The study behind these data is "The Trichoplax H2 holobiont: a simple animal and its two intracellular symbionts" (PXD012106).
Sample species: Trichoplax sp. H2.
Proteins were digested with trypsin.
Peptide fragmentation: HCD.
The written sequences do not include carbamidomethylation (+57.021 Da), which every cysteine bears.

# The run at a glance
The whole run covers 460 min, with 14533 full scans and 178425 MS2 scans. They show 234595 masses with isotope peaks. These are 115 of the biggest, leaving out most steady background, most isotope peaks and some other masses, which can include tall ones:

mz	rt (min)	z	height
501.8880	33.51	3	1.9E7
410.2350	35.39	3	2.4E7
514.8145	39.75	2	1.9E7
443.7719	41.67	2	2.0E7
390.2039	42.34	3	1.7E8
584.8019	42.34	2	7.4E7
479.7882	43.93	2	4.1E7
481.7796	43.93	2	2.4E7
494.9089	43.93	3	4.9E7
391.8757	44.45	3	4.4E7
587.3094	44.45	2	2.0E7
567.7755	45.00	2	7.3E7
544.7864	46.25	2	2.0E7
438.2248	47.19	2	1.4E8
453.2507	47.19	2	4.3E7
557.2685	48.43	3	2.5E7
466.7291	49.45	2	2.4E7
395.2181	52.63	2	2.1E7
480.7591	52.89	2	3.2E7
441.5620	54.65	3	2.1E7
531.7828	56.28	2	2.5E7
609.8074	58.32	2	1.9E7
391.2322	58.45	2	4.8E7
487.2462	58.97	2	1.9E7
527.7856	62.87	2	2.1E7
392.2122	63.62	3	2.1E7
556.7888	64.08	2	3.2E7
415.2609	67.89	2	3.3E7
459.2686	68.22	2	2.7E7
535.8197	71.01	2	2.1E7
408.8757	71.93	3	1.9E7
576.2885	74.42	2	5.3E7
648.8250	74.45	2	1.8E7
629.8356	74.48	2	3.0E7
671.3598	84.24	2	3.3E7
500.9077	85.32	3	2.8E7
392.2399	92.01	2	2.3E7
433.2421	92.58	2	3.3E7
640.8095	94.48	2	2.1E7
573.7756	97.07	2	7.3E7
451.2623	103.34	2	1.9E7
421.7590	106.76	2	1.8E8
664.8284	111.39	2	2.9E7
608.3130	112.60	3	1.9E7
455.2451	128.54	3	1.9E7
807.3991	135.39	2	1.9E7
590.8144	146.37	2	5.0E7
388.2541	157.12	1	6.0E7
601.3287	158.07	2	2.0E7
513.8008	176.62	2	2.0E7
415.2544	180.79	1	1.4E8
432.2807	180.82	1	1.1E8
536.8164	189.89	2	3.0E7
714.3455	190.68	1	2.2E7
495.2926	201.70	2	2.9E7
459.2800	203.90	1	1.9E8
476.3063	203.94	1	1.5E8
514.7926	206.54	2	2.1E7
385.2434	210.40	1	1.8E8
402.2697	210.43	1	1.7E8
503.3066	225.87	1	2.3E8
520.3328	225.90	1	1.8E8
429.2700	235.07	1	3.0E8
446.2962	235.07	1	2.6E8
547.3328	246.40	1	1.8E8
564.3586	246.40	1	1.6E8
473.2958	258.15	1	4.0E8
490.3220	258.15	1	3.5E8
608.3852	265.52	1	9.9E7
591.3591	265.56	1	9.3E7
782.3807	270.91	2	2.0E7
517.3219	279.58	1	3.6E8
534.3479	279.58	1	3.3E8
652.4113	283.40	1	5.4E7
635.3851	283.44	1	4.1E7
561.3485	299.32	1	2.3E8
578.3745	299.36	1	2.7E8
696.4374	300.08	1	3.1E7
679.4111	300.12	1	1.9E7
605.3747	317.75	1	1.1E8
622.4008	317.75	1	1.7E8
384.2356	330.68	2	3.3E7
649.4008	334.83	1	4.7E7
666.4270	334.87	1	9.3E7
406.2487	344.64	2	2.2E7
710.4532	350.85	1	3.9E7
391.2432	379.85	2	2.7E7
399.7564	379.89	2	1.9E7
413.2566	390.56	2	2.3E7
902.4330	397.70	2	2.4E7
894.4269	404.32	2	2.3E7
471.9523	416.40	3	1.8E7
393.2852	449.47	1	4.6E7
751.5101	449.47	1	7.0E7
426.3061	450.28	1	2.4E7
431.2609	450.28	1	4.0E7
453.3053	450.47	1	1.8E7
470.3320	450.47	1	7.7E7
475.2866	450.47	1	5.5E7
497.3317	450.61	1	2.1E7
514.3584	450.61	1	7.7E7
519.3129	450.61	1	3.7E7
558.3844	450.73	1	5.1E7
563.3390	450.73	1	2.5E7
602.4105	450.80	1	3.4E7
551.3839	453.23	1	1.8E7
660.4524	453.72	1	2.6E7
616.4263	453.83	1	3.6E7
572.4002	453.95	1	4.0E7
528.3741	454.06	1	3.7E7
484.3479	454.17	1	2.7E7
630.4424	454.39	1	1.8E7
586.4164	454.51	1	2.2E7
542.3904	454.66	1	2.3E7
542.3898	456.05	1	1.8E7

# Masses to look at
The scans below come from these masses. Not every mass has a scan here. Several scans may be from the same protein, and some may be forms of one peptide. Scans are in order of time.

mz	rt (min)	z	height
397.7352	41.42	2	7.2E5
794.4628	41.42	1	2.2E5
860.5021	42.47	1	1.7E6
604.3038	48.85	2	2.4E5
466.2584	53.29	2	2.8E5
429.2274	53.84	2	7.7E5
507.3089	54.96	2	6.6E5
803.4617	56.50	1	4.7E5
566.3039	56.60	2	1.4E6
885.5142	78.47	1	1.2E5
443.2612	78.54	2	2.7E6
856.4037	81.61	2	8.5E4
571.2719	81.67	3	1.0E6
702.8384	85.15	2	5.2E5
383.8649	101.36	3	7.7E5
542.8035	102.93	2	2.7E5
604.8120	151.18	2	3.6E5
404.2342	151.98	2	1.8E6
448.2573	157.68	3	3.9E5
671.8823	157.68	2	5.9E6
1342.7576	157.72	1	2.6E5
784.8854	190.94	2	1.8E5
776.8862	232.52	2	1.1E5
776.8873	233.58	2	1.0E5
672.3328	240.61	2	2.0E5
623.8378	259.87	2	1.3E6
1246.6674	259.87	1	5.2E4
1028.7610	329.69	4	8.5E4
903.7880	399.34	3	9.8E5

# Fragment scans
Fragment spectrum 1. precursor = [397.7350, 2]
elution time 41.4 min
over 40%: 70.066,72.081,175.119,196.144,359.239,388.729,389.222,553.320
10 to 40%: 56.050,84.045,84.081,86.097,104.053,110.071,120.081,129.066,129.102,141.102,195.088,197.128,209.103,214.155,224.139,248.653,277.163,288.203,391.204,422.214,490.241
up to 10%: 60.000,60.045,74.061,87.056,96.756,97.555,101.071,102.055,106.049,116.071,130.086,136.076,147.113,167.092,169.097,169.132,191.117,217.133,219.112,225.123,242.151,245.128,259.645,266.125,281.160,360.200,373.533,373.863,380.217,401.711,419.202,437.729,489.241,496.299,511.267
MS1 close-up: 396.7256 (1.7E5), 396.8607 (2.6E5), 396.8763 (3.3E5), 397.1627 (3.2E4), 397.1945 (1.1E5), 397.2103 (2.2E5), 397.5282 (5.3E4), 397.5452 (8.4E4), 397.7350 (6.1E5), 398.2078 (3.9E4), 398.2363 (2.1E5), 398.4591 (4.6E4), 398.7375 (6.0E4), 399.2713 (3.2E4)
Interpreted peaks: 175.119 -> y1 | 288.203 -> y2 | 359.239 -> y3 | 496.299 -> y4 | 248.653 -> y4++ | 553.320 -> y5 | 277.163 -> y5++ | 242.151 -> b2 | 224.139 -> b2-H2O | 225.123 -> b2-NH3 | 281.160 -> b3-H2O | 419.202 -> b4-NH3 | 490.241 -> b5-NH3 | 101.071 -> a1 | 214.155 -> a2 | 388.729 -> parent-H2O++ | 389.222 -> parent-NH3++ | 167.092 -> GH-CO internal | 195.088 -> GH internal | 209.103 -> HA internal | 266.125 -> GHA internal | 84.045 -> immonium Q-NH3 | 86.097 -> immonium L/I | 110.071 -> immonium H
Suggested sequence: QIGHALR [fairly high, 95%]

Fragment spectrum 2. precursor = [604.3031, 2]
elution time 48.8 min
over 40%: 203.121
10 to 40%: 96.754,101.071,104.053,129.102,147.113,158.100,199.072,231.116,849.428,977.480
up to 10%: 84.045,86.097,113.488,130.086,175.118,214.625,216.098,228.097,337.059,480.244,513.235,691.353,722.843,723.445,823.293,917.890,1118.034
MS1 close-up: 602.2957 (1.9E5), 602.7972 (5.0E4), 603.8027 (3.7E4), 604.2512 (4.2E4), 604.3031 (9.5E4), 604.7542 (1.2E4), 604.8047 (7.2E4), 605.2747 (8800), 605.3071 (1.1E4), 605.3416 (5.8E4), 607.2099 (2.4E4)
Interpreted peaks: 147.113 -> y1 | 691.353 -> y6 | 849.428 -> y8 | 977.480 -> y9 | 231.116 -> b2 | 129.102 -> y1-H2O | 130.086 -> y1-NH3 | 480.244 -> y9-H2O++ | 203.121 -> a2 | 216.098 -> QS internal | 84.045 -> immonium E-H2O | 101.071 -> immonium Q | 104.053 -> immonium M
Suggested sequence: MVQSATEQSVK [fairly high, 90%]

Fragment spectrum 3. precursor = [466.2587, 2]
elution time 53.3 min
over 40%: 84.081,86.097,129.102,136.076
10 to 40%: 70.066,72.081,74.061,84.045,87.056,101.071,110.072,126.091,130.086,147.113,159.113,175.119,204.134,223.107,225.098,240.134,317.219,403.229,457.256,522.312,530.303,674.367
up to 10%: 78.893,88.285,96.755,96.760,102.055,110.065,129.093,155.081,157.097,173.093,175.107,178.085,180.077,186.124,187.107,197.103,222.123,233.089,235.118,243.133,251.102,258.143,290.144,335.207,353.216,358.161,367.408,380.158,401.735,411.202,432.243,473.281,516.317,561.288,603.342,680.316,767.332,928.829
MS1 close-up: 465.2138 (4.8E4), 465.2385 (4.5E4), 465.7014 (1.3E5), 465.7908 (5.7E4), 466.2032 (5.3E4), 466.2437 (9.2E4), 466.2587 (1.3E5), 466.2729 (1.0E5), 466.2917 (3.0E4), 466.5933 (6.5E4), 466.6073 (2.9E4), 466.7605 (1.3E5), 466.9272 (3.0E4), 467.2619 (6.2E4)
Interpreted peaks: 147.113 -> y1 | 204.134 -> y2 | 317.219 -> y3 | 432.243 -> y4 | 561.288 -> y5 | 674.367 -> y6 | 401.735 -> y7++ | 258.143 -> b2 | 129.102 -> y1-H2O | 130.086 -> y1-NH3 | 186.124 -> y2-H2O | 187.107 -> y2-NH3 | 240.134 -> b2-H2O | 353.216 -> b3-H2O | 102.055 -> a1 | 457.256 -> parent-H2O++ | 358.161 -> LED internal | 84.045 -> immonium E-H2O | 84.081 -> immonium K-NH3 | 86.097 -> immonium L/I
Suggested sequence: EKLEDLGK [high, 99%]

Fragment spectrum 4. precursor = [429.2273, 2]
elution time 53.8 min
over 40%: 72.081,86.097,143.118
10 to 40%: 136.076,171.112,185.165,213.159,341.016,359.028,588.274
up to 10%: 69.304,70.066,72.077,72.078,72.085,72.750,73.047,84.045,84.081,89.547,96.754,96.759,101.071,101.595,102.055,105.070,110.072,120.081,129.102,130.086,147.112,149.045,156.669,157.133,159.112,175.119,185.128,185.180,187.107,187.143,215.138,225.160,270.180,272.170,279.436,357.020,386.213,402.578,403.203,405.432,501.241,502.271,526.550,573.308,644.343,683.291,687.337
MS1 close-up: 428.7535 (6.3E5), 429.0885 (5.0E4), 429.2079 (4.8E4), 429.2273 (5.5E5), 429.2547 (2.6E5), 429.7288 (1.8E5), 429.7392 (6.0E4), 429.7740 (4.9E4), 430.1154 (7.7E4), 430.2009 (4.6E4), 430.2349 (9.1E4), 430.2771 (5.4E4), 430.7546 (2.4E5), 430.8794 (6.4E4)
Interpreted peaks: 175.119 -> y1 | 272.170 -> y2 | 386.213 -> y3 | 501.241 -> y4 | 588.274 -> y5 | 687.337 -> y6 | 171.112 -> b2 | 270.180 -> b3 | 143.118 -> a2 | 159.112 -> VS-CO internal | 187.107 -> VS internal | 70.066 -> immonium P | 72.081 -> immonium V | 86.097 -> immonium L/I
Suggested sequence: GLVSDNPR [high, 99%]
Probable co-eluting peptide: VLAAVNNR [z=2] - 213.159 -> b2 | 403.203 -> y3 | 502.271 -> y4 | 573.308 -> y5 | 644.343 -> y6

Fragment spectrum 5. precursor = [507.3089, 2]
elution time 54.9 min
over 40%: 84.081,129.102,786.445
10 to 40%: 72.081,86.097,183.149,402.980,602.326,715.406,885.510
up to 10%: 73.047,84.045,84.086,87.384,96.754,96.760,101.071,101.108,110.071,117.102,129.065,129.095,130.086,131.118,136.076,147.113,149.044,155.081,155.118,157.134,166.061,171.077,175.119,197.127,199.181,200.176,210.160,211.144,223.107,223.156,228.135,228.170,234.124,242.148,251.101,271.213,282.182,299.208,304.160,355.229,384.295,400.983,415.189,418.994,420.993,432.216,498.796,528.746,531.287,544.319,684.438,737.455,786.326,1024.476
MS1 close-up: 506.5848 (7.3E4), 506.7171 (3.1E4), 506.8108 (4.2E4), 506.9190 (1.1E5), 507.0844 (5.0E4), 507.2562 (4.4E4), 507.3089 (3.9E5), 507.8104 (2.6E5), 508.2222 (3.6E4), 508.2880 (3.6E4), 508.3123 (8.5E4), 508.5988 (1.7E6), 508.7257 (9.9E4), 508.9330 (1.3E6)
Interpreted peaks: 175.119 -> y1 | 304.160 -> y2 | 432.216 -> y3 | 531.287 -> y4 | 602.326 -> y5 | 715.406 -> y6 | 786.445 -> y7 | 885.510 -> y8 | 228.170 -> b2 | 299.208 -> b3 | 415.189 -> y3-NH3 | 210.160 -> b2-H2O | 211.144 -> b2-NH3 | 282.182 -> b3-NH3 | 101.108 -> a1 | 200.176 -> a2 | 271.213 -> a3 | 498.796 -> parent-NH3++ | 72.081 -> immonium V | 84.045 -> immonium E-H2O | 84.081 -> immonium K-NH3 | 86.097 -> immonium L/I | 101.071 -> immonium Q
Suggested sequence: KVALAVQER [high, 99%]

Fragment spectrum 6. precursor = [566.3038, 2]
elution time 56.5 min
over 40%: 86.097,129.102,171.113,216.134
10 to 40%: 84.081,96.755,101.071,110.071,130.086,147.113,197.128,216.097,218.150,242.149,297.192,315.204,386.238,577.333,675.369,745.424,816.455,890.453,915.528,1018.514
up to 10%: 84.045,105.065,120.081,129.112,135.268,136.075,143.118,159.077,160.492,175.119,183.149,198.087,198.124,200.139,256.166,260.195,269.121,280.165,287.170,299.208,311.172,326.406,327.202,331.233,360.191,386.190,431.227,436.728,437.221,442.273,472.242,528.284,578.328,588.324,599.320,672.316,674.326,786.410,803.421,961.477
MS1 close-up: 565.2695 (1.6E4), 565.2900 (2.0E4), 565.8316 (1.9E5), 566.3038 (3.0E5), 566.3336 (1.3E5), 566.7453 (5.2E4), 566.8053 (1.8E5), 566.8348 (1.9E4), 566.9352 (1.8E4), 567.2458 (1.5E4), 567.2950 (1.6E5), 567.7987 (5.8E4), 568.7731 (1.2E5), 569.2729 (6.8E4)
Interpreted peaks: 147.113 -> y1 | 218.150 -> y2 | 331.233 -> y3 | 675.369 -> y6 | 803.421 -> y7 | 890.453 -> y8 | 1018.514 -> y10 | 171.113 -> b2 | 242.149 -> b3 | 129.102 -> y1-H2O | 130.086 -> y1-NH3 | 200.139 -> y2-H2O | 436.728 -> y8-H2O++ | 437.221 -> y8-NH3++ | 472.242 -> y9-H2O++ | 311.172 -> b4-H2O | 143.118 -> a2 | 159.077 -> AS internal | 198.087 -> SQ-H2O internal | 216.097 -> SQ internal | 84.045 -> immonium E-H2O | 84.081 -> immonium K-NH3 | 86.097 -> immonium L/I | 101.071 -> immonium Q
Suggested sequence: LGASQSEQIAK [high, 99%]
Probable co-eluting peptide: SKVAPAPYVAK [z=2] - 216.134 -> b2 | 315.204 -> b3 | 386.238 -> b4 | 577.333 -> y5 | 745.424 -> y7 | 816.455 -> y8 | 915.528 -> y9

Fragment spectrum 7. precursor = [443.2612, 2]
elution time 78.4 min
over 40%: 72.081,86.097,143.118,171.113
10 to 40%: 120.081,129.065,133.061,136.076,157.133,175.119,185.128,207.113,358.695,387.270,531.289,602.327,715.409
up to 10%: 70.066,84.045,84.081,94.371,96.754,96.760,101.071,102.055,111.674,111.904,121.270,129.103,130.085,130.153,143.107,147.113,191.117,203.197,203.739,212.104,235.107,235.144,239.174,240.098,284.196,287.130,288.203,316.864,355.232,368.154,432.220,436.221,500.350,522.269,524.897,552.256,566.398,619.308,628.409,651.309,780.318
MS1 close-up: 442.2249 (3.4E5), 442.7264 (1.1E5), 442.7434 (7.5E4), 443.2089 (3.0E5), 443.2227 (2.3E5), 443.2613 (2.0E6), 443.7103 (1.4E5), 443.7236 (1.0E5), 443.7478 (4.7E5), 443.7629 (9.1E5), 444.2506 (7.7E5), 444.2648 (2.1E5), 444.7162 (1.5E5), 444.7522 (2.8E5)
Against scan 5, the neutral mass is about 128.10 Da lighter. Shared peaks include that scan's y1, y3, y4, y5 and y6. Moved by the same mass: that scan's b3 to 171.113 (b2 here).
Interpreted peaks: 175.119 -> y1 | 432.220 -> y3 | 531.289 -> y4 | 602.327 -> y5 | 715.409 -> y6 | 171.113 -> b2 | 284.196 -> b3 | 355.232 -> b4 | 143.118 -> a2 | 157.133 -> AL-CO internal | 185.128 -> AL internal | 72.081 -> immonium V | 84.045 -> immonium E-H2O | 86.097 -> immonium L/I | 101.071 -> immonium Q | 102.055 -> immonium E
Suggested sequence: VALAVQER [fairly high, 95%]

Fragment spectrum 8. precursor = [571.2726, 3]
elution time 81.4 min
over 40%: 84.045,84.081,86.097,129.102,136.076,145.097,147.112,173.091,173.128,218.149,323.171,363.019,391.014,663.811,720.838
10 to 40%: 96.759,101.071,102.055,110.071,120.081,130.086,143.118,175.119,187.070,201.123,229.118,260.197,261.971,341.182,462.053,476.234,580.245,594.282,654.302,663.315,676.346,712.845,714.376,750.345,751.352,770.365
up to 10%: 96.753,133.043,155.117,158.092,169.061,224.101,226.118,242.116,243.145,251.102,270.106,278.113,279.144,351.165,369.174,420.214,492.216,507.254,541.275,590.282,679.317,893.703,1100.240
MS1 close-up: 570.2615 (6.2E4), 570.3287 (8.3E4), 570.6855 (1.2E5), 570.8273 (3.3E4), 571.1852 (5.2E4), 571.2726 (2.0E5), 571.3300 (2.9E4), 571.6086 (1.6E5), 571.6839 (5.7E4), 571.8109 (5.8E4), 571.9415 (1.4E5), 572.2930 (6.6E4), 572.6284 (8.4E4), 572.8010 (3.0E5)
Interpreted peaks: 147.112 -> y1 | 218.149 -> y2 | 476.234 -> y4 | 676.346 -> y6 | 541.275 -> y9++ | 663.315 -> y11++ | 712.845 -> y12++ | 187.070 -> b2 | 129.102 -> y1-H2O | 130.086 -> y1-NH3 | 201.123 -> y2-NH3 | 590.282 -> y10-NH3++ | 654.302 -> y11-H2O++ | 169.061 -> b2-H2O | 270.106 -> b3-H2O | 369.174 -> b4-H2O | 102.055 -> a1 | 507.254 -> YNKT internal | 84.045 -> immonium E-H2O | 84.081 -> immonium K-NH3 | 136.076 -> immonium Y | 663.811 -> y11++ isotope
Suggested sequence: EGTVEDYNKTVEEAK [high, 99%]

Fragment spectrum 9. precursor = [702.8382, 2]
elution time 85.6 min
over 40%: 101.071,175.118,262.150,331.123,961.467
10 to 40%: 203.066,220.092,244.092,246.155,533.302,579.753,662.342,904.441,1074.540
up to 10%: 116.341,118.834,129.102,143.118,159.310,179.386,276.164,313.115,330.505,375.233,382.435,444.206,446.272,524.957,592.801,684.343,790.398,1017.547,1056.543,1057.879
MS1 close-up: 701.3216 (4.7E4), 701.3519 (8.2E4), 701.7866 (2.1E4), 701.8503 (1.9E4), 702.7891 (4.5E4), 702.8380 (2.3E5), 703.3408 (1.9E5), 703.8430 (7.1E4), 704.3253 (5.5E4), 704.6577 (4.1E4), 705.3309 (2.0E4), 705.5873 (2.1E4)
Interpreted peaks: 175.118 -> y1 | 262.150 -> y2 | 375.233 -> y3 | 446.272 -> y4 | 533.302 -> y5 | 662.342 -> y6 | 790.398 -> y7 | 904.441 -> y8 | 961.467 -> y9 | 1074.540 -> y10 | 203.066 -> b2 | 331.123 -> b3 | 444.206 -> b4 | 1056.543 -> y10-H2O | 592.801 -> y11-H2O++ | 313.115 -> b3-H2O | 244.092 -> DQ internal | 101.071 -> immonium Q
Suggested sequence: SDQLGNQESALSR [high, 99%]

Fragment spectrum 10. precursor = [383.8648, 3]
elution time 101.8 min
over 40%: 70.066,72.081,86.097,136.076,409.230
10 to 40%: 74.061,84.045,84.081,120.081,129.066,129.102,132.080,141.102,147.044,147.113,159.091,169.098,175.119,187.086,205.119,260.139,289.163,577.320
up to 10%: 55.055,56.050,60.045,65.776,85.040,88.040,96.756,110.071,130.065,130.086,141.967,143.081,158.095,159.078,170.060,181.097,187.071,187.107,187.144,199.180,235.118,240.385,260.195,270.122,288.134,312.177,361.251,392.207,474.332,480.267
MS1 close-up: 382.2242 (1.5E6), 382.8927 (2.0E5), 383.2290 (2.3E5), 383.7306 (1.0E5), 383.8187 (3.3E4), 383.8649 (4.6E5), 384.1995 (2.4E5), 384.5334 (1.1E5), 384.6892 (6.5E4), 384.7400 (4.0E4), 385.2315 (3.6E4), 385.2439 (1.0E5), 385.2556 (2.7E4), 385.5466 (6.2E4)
Interpreted peaks: 175.119 -> y1 | 312.177 -> y2 | 409.230 -> y3 | 205.119 -> y3++ | 480.267 -> y4 | 577.320 -> y5 | 289.163 -> y5++ | 288.134 -> b2 | 158.095 -> y1-NH3 | 392.207 -> y3-NH3 | 270.122 -> b2-H2O | 74.061 -> a1 | 260.139 -> a2 | 141.102 -> PA-CO internal | 159.078 -> AD-CO internal | 169.098 -> PA internal | 187.071 -> AD internal | 235.118 -> PH internal | 70.066 -> immonium P | 72.081 -> immonium V | 88.040 -> immonium D | 110.071 -> immonium H | 159.091 -> immonium W
Suggested sequence: TWADVPAPHR [high, 98%]

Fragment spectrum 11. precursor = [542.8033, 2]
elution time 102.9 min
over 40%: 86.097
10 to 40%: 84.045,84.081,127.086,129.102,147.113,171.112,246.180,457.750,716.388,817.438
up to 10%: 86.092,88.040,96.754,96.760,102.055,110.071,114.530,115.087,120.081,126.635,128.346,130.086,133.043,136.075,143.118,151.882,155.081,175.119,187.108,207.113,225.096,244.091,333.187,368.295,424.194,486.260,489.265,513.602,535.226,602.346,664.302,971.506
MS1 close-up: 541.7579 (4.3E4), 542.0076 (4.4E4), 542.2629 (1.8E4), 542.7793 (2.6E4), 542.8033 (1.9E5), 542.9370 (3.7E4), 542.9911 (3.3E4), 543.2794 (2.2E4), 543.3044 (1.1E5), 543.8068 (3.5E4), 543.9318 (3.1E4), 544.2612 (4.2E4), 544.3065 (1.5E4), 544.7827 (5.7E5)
Interpreted peaks: 147.113 -> y1 | 246.180 -> y2 | 489.265 -> y4 | 602.346 -> y5 | 716.388 -> y6 | 817.438 -> y7 | 457.750 -> y8++ | 971.506 -> y9 | 486.260 -> y9++ | 171.112 -> b2 | 129.102 -> y1-H2O | 130.086 -> y1-NH3 | 143.118 -> a2 | 127.086 -> GP-CO internal | 155.081 -> GP internal | 244.091 -> NE internal | 84.045 -> immonium E-H2O | 84.081 -> immonium K-NH3 | 86.097 -> immonium L/I | 102.055 -> immonium E
Suggested sequence: IGPTNINEVK [high, 99%]

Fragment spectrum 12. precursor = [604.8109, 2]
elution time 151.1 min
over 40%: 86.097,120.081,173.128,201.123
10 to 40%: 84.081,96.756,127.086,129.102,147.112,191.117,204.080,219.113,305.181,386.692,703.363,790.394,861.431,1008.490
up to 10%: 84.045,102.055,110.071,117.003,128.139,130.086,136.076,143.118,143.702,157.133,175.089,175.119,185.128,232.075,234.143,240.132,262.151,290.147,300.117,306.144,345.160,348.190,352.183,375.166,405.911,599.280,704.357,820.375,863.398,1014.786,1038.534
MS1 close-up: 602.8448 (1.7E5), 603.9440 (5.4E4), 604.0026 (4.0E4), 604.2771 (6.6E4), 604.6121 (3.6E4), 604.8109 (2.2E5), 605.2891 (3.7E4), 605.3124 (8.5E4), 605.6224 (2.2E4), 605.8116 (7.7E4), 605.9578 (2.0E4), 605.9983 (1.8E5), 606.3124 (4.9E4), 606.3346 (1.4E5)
Interpreted peaks: 147.112 -> y1 | 305.181 -> y3 | 703.363 -> y7 | 352.183 -> y7++ | 790.394 -> y8 | 861.431 -> y9 | 1008.490 -> y10 | 201.123 -> b2 | 348.190 -> b3 | 129.102 -> y1-H2O | 130.086 -> y1-NH3 | 386.692 -> y8-H2O++ | 173.128 -> a2 | 191.117 -> FA-CO internal | 219.113 -> FA internal | 300.117 -> SPD internal | 306.144 -> FAS internal | 84.081 -> immonium K-NH3 | 86.097 -> immonium L/I | 120.081 -> immonium F
Suggested sequence: SIFASPDSVTGK [high, 99%]

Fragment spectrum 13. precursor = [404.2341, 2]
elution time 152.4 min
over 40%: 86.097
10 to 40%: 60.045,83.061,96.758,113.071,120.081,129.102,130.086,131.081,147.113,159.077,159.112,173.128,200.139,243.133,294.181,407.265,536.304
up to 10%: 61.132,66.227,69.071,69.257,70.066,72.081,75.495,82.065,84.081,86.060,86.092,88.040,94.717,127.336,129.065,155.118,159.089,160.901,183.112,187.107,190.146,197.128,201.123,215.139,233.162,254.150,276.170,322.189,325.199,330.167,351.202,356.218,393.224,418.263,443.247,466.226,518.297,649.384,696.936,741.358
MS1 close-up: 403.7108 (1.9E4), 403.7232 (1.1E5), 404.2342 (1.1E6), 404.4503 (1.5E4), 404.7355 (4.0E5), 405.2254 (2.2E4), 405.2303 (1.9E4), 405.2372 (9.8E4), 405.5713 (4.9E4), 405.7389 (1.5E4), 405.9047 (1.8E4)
Interpreted peaks: 147.113 -> y1 | 294.181 -> y2 | 407.265 -> y3 | 536.304 -> y4 | 649.384 -> y5 | 325.199 -> y5++ | 159.077 -> b2 | 129.102 -> y1-H2O | 130.086 -> y1-NH3 | 276.170 -> y2-H2O | 518.297 -> y4-H2O | 254.150 -> b3-H2O | 131.081 -> a2 | 173.128 -> SI-CO internal | 183.112 -> SI-H2O internal | 201.123 -> SI internal | 215.139 -> IE-CO internal | 243.133 -> IE internal | 330.167 -> SIE internal | 356.218 -> IEL internal | 443.247 -> SIEL internal | 60.045 -> immonium S | 84.081 -> immonium K-NH3 | 86.097 -> immonium L/I | 120.081 -> immonium F
Suggested sequence: ASIELFK [high, 98%]

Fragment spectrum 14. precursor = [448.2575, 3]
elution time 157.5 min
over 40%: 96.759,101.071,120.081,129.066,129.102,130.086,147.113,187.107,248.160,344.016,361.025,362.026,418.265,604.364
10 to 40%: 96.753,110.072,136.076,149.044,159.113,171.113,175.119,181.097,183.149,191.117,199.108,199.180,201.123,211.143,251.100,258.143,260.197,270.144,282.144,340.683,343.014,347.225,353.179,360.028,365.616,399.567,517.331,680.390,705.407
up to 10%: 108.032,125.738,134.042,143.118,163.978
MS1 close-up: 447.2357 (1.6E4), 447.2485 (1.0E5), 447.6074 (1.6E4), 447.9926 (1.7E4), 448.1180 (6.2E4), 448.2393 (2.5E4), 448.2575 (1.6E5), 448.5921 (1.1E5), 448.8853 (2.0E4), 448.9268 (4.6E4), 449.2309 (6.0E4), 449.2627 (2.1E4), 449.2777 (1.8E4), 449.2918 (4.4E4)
Interpreted peaks: 147.113 -> y1 | 248.160 -> y2 | 347.225 -> y3 | 418.265 -> y4 | 517.331 -> y5 | 604.364 -> y6 | 705.407 -> y7 | 129.066 -> b2 | 129.102 -> y1-H2O | 130.086 -> y1-NH3 | 201.123 -> y4-NH3++ | 101.071 -> a2 | 258.143 -> SVA internal | 270.144 -> APT internal
Suggested sequence: GAPTTPLTSVAVTK [high, 99%]

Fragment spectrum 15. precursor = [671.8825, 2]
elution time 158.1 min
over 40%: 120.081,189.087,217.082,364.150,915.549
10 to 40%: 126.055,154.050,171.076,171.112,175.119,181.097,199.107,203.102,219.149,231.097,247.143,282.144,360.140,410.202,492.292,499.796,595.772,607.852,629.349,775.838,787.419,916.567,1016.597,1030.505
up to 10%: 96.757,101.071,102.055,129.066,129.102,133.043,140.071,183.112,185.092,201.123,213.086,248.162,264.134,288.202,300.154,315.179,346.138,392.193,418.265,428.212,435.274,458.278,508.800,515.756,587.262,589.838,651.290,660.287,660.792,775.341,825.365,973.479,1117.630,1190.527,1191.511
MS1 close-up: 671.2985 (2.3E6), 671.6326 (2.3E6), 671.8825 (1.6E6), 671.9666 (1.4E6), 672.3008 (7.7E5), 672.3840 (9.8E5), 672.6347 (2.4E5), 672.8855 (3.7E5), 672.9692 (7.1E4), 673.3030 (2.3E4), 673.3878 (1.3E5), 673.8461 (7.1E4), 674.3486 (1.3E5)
Same neutral mass as scan 14, in a different charge state. Recurring here: that scan's b2, y2 and y4.
Interpreted peaks: 248.162 -> y2 | 418.265 -> y4 | 915.549 -> y9 | 458.278 -> y9++ | 1016.597 -> y10 | 508.800 -> y10++ | 607.852 -> y12++ | 129.066 -> b2 | 428.212 -> b5 | 129.102 -> y1-H2O | 499.796 -> y10-H2O++ | 410.202 -> b5-H2O | 101.071 -> a2
Suggested sequence: GAPTTPLTSVAVTK [fairly high, 90%]
Probable co-eluting peptide: SEFVTEECGGEGTHGFLR [z=3] - 175.119 -> y1 | 217.082 -> b2 | 288.202 -> y2 | 364.150 -> b3 | 492.292 -> y4 | 629.349 -> y5 | 787.419 -> y7 | 973.479 -> y9 | 1030.505 -> y10 | 1190.527 -> y11

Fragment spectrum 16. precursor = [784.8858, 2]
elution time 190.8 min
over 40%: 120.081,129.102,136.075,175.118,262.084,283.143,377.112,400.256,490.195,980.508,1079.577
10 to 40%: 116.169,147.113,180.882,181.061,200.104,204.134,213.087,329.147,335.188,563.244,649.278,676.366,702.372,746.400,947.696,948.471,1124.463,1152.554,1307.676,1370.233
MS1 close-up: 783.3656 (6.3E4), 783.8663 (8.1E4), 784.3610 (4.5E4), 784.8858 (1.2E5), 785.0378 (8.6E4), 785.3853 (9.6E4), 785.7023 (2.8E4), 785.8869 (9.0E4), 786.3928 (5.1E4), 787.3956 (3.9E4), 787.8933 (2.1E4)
Interpreted peaks: 147.113 -> y1 | 204.134 -> y2 | 400.256 -> y4 | 746.400 -> y8 | 980.508 -> y10 | 1079.577 -> y11 | 1307.676 -> y13 | 262.084 -> b2 | 377.112 -> b3 | 490.195 -> b4 | 129.102 -> y1-H2O | 120.081 -> immonium F
Suggested sequence: NM(ox)DLVSFTGSTPVGK [high, 99%]

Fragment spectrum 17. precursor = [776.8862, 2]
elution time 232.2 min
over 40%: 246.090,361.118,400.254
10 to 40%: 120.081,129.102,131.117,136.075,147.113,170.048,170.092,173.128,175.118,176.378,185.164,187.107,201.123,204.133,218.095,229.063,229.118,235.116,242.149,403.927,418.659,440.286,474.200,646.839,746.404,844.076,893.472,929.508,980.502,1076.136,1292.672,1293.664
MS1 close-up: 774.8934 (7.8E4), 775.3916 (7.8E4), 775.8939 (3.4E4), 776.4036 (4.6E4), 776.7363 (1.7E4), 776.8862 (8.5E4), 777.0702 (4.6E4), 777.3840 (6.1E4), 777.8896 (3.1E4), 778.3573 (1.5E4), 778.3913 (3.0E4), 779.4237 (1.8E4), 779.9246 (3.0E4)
Relative to scan 16, this peptide measures about 16.00 Da lighter. Recurring here: scan 16's y1, y2, y4, y8 and y10. Moved by the same mass: scan 16's b2 to 246.090, b3 to 361.118, b4 to 474.200.
Interpreted peaks: 147.113 -> y1 | 204.133 -> y2 | 400.254 -> y4 | 746.404 -> y8 | 893.472 -> y9 | 980.502 -> y10 | 246.090 -> b2 | 361.118 -> b3 | 474.200 -> b4 | 129.102 -> y1-H2O | 187.107 -> y2-NH3 | 229.063 -> b2-NH3 | 218.095 -> a2 | 201.123 -> DL-CO internal | 229.118 -> DL internal | 120.081 -> immonium F
Suggested sequence: NMDLVSFTGSTPVGK [high, 99%]

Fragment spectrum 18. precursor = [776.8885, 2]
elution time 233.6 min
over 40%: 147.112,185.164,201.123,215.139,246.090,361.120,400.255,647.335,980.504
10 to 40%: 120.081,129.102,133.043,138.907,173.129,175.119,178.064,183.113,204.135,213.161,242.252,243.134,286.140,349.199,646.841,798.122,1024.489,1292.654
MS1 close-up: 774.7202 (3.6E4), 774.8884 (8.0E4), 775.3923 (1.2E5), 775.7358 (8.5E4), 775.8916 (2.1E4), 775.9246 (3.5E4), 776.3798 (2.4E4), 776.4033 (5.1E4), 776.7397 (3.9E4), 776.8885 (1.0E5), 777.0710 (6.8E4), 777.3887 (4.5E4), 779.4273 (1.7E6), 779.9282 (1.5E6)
Same precursor as scan 17. The peaks in common include that scan's b2, b3, y1, y2, y4 and y10.
Interpreted peaks: 147.112 -> y1 | 204.135 -> y2 | 400.255 -> y4 | 980.504 -> y10 | 246.090 -> b2 | 361.120 -> b3 | 129.102 -> y1-H2O | 286.140 -> STP internal | 120.081 -> immonium F
Suggested sequence: NMDLVSFTGSTPVGK [fairly high, 90%]

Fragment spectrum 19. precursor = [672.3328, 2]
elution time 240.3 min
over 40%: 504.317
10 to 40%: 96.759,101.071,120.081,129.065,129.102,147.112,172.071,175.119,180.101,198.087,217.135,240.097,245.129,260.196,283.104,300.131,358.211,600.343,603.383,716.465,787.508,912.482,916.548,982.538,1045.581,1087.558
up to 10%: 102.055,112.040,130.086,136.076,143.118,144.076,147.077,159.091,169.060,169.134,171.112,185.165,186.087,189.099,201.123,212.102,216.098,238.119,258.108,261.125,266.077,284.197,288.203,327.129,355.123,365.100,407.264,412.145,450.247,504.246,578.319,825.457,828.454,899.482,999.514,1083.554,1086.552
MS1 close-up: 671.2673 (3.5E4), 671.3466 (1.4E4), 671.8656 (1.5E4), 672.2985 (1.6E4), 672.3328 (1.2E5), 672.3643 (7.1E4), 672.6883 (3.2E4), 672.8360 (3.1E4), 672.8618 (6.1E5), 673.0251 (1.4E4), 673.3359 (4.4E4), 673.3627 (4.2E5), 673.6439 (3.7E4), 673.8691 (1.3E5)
Interpreted peaks: 175.119 -> y1 | 288.203 -> y2 | 825.457 -> y6 | 912.482 -> y7 | 999.514 -> y8 | 1086.552 -> y9 | 258.108 -> b2 | 240.097 -> b2-H2O | 327.129 -> b3-H2O | 102.055 -> a1 | 101.071 -> immonium Q | 120.081 -> immonium F | 136.076 -> immonium Y | 1087.558 -> y9 isotope
Suggested sequence: (ac)-SQSSSFNYIIR [high, 99%]
Probable co-eluting peptide: NGQEEALVPFLK [z=2] - 147.112 -> y1 | 172.071 -> b2 | 260.196 -> y2 | 300.131 -> b3 | 407.264 -> y3 | 504.317 -> y4 | 603.383 -> y5 | 716.465 -> y6 | 787.508 -> y7 | 916.548 -> y8 | 1045.581 -> y9

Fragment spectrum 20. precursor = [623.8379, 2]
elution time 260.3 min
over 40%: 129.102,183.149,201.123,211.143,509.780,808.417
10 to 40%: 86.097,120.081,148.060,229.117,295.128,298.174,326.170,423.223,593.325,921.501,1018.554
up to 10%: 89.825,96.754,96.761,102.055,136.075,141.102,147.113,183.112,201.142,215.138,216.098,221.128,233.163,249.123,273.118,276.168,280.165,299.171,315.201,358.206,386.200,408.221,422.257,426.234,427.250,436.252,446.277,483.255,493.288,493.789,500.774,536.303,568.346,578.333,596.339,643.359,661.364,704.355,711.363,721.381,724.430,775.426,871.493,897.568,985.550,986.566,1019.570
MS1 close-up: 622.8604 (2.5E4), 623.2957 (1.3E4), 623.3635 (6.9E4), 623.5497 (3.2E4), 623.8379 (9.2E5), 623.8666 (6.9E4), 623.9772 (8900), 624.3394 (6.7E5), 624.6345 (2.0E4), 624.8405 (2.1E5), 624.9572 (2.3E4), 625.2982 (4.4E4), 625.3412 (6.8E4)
Interpreted peaks: 148.060 -> y1 | 295.128 -> y2 | 423.223 -> y3 | 536.303 -> y4 | 593.325 -> y5 | 721.381 -> y6 | 808.417 -> y7 | 921.501 -> y8 | 1018.554 -> y9 | 509.780 -> y9++ | 229.117 -> b2 | 326.170 -> b3 | 711.363 -> b7 | 704.355 -> y6-NH3 | 500.774 -> y9-H2O++ | 201.123 -> a2 | 298.174 -> a3 | 183.149 -> LP-CO internal | 211.143 -> LP internal | 216.098 -> SQ internal | 273.118 -> SQG internal | 276.168 -> KF internal | 299.171 -> QGI internal | 386.200 -> LSQG internal | 426.234 -> PLSQ internal | 446.277 -> GIKF internal | 483.255 -> PLSQG internal | 596.339 -> PLSQGI internal | 86.097 -> immonium L/I | 102.055 -> immonium E | 120.081 -> immonium F
Suggested sequence: DLPLSQGIKFE [high, 99%]

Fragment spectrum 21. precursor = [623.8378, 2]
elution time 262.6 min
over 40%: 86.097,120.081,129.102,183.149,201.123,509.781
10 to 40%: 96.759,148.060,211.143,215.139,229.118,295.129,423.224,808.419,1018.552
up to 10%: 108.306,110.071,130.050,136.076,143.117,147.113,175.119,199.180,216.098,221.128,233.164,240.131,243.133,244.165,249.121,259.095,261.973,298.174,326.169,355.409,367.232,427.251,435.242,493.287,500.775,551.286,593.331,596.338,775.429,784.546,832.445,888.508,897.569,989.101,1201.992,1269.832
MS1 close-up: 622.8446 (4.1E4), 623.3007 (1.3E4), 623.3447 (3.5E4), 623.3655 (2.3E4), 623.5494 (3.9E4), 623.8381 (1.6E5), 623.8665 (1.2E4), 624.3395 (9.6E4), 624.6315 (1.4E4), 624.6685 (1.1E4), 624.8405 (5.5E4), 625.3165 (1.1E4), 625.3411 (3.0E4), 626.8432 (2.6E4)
The same precursor as scan 20, but 2 min later. Shared peaks include that scan's b3, y1, y2, y3, y5, y7, y9 and y9++.
Interpreted peaks: 148.060 -> y1 | 295.129 -> y2 | 423.224 -> y3 | 593.331 -> y5 | 808.419 -> y7 | 1018.552 -> y9 | 509.781 -> y9++ | 229.118 -> b2 | 326.169 -> b3 | 130.050 -> y1-H2O | 500.775 -> y9-H2O++ | 201.123 -> a2 | 298.174 -> a3 | 183.149 -> LP-CO internal | 211.143 -> LP internal | 216.098 -> SQ internal | 596.338 -> PLSQGI internal | 86.097 -> immonium L/I | 120.081 -> immonium F
Suggested sequence: DLPLSQGIKFE [high, 99%]

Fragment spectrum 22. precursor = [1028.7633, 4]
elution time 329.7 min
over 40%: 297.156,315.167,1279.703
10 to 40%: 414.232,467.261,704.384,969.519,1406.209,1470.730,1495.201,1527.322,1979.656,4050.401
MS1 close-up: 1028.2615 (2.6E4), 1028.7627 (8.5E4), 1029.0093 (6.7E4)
Interpreted peaks: 1279.703 -> y12 | 704.384 -> y13++ | 315.167 -> b3 | 414.232 -> b4 | 297.156 -> b3-H2O
Suggested sequence: NTVVSAAAEGGTIECGGDVIDRPGNYVQPTIVTGLQHDAK as its M+2 isotope [low, 55%]

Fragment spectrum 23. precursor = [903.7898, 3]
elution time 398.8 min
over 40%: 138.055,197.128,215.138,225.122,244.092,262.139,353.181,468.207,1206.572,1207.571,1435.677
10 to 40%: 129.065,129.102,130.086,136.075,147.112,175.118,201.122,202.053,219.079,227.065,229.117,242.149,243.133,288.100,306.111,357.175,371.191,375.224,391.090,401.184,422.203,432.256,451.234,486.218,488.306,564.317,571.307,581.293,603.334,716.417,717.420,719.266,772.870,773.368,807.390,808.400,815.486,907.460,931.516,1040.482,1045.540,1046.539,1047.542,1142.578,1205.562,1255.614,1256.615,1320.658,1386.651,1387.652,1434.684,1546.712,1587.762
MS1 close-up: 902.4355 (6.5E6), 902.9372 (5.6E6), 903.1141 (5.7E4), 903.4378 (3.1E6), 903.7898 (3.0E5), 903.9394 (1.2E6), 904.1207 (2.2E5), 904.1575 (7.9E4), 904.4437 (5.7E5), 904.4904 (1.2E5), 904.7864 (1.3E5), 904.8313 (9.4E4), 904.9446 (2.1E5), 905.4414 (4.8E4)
Interpreted peaks: 175.118 -> y1 | 432.256 -> y4 | 1040.482 -> y9 | 772.870 -> y13++ | 136.075 -> immonium Y
Suggested sequence: IIPEGIGEVQEYIDICDYAVGLSR [low, 60%]

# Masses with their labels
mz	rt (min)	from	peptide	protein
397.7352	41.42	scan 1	QIGHALR	aldehyde dehydrogenase (NAD(+)) (B3RRD4)
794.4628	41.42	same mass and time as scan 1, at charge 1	QIGHALR	aldehyde dehydrogenase (NAD(+)) (B3RRD4)
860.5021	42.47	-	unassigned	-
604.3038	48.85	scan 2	MVQSATEQSVK	SAM domain-containing protein (B3S0P3)
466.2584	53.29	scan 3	EKLEDLGK	aldehyde dehydrogenase (NAD(+)) (B3RRD4)
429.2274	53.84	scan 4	GLVSDNPR	SAM domain-containing protein (B3S0P3)
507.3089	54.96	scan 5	KVALAVQER	aldehyde dehydrogenase (NAD(+)) (B3RRD4)
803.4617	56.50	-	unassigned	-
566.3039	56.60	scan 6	LGASQSEQIAK	SAM domain-containing protein (B3S0P3)
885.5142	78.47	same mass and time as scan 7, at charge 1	VALAVQER	aldehyde dehydrogenase (NAD(+)) (B3RRD4)
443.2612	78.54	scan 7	VALAVQER	aldehyde dehydrogenase (NAD(+)) (B3RRD4)
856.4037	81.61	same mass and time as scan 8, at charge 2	EGTVEDYNKTVEEAK	aldehyde dehydrogenase (NAD(+)) (B3RRD4)
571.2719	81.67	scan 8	EGTVEDYNKTVEEAK	aldehyde dehydrogenase (NAD(+)) (B3RRD4)
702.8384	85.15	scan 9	SDQLGNQESALSR	SAM domain-containing protein (B3S0P3)
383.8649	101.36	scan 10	TWADVPAPHR	aldehyde dehydrogenase (NAD(+)) (B3RRD4)
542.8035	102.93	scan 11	IGPTNINEVK	SAM domain-containing protein (B3S0P3)
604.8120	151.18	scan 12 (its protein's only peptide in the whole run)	SIFASPDSVTGK	Survival of motor neuron-related-splicing factor 30 (B3S2B8) (rests on one peptide)
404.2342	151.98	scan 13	ASIELFK	aldehyde dehydrogenase (NAD(+)) (B3RRD4)
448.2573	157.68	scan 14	GAPTTPLTSVAVTK	aldehyde dehydrogenase (NAD(+)) (B3RRD4)
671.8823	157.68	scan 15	GAPTTPLTSVAVTK	aldehyde dehydrogenase (NAD(+)) (B3RRD4)
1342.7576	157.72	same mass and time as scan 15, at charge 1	GAPTTPLTSVAVTK	aldehyde dehydrogenase (NAD(+)) (B3RRD4)
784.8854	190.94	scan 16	NM(ox)DLVSFTGSTPVGK	aldehyde dehydrogenase (NAD(+)) (B3RRD4)
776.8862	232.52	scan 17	NMDLVSFTGSTPVGK	aldehyde dehydrogenase (NAD(+)) (B3RRD4)
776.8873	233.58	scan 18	NMDLVSFTGSTPVGK	aldehyde dehydrogenase (NAD(+)) (B3RRD4)
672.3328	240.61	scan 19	(ac)-SQSSSFNYIIR	N-acetyltransferase domain-containing protein (B3RI51)
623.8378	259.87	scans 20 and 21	DLPLSQGIKFE	aldehyde dehydrogenase (NAD(+)) (B3RRD4)
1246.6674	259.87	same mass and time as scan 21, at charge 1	DLPLSQGIKFE	aldehyde dehydrogenase (NAD(+)) (B3RRD4)
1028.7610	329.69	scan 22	NTVVSAAAEGGTIECGGDVIDRPGNYVQPTIVTGLQHDAK as its M+2 isotope (uncertain)	aldehyde dehydrogenase (NAD(+)) (B3RRD4), if the peptide is right
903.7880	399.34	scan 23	IIPEGIGEVQEYIDICDYAVGLSR (uncertain)	aldehyde dehydrogenase (NAD(+)) (B3RRD4), if the peptide is right

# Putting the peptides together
- Scans 1, 3, 5, 7, 8, 10, 13, 14, 15, 16, 17, 18, 20 and 21: 10 peptides of aldehyde dehydrogenase (NAD(+)) (TRIADDRAFT_35608, B3RRD4, Trichoplax adhaerens). These scans cover residues 51-65, 70-79, 85-99, 188-201, 235-258, 345-351 and 498-508 of its 508 residues. Scans 22 and 23 may belong here too.
- Scans 2, 4, 6, 9 and 11: 5 peptides of SAM domain-containing protein (TRIADDRAFT_57123, B3S0P3, Trichoplax adhaerens). These scans cover residues 76-83, 94-103, 131-141, 167-177 and 256-268 of its 287 residues.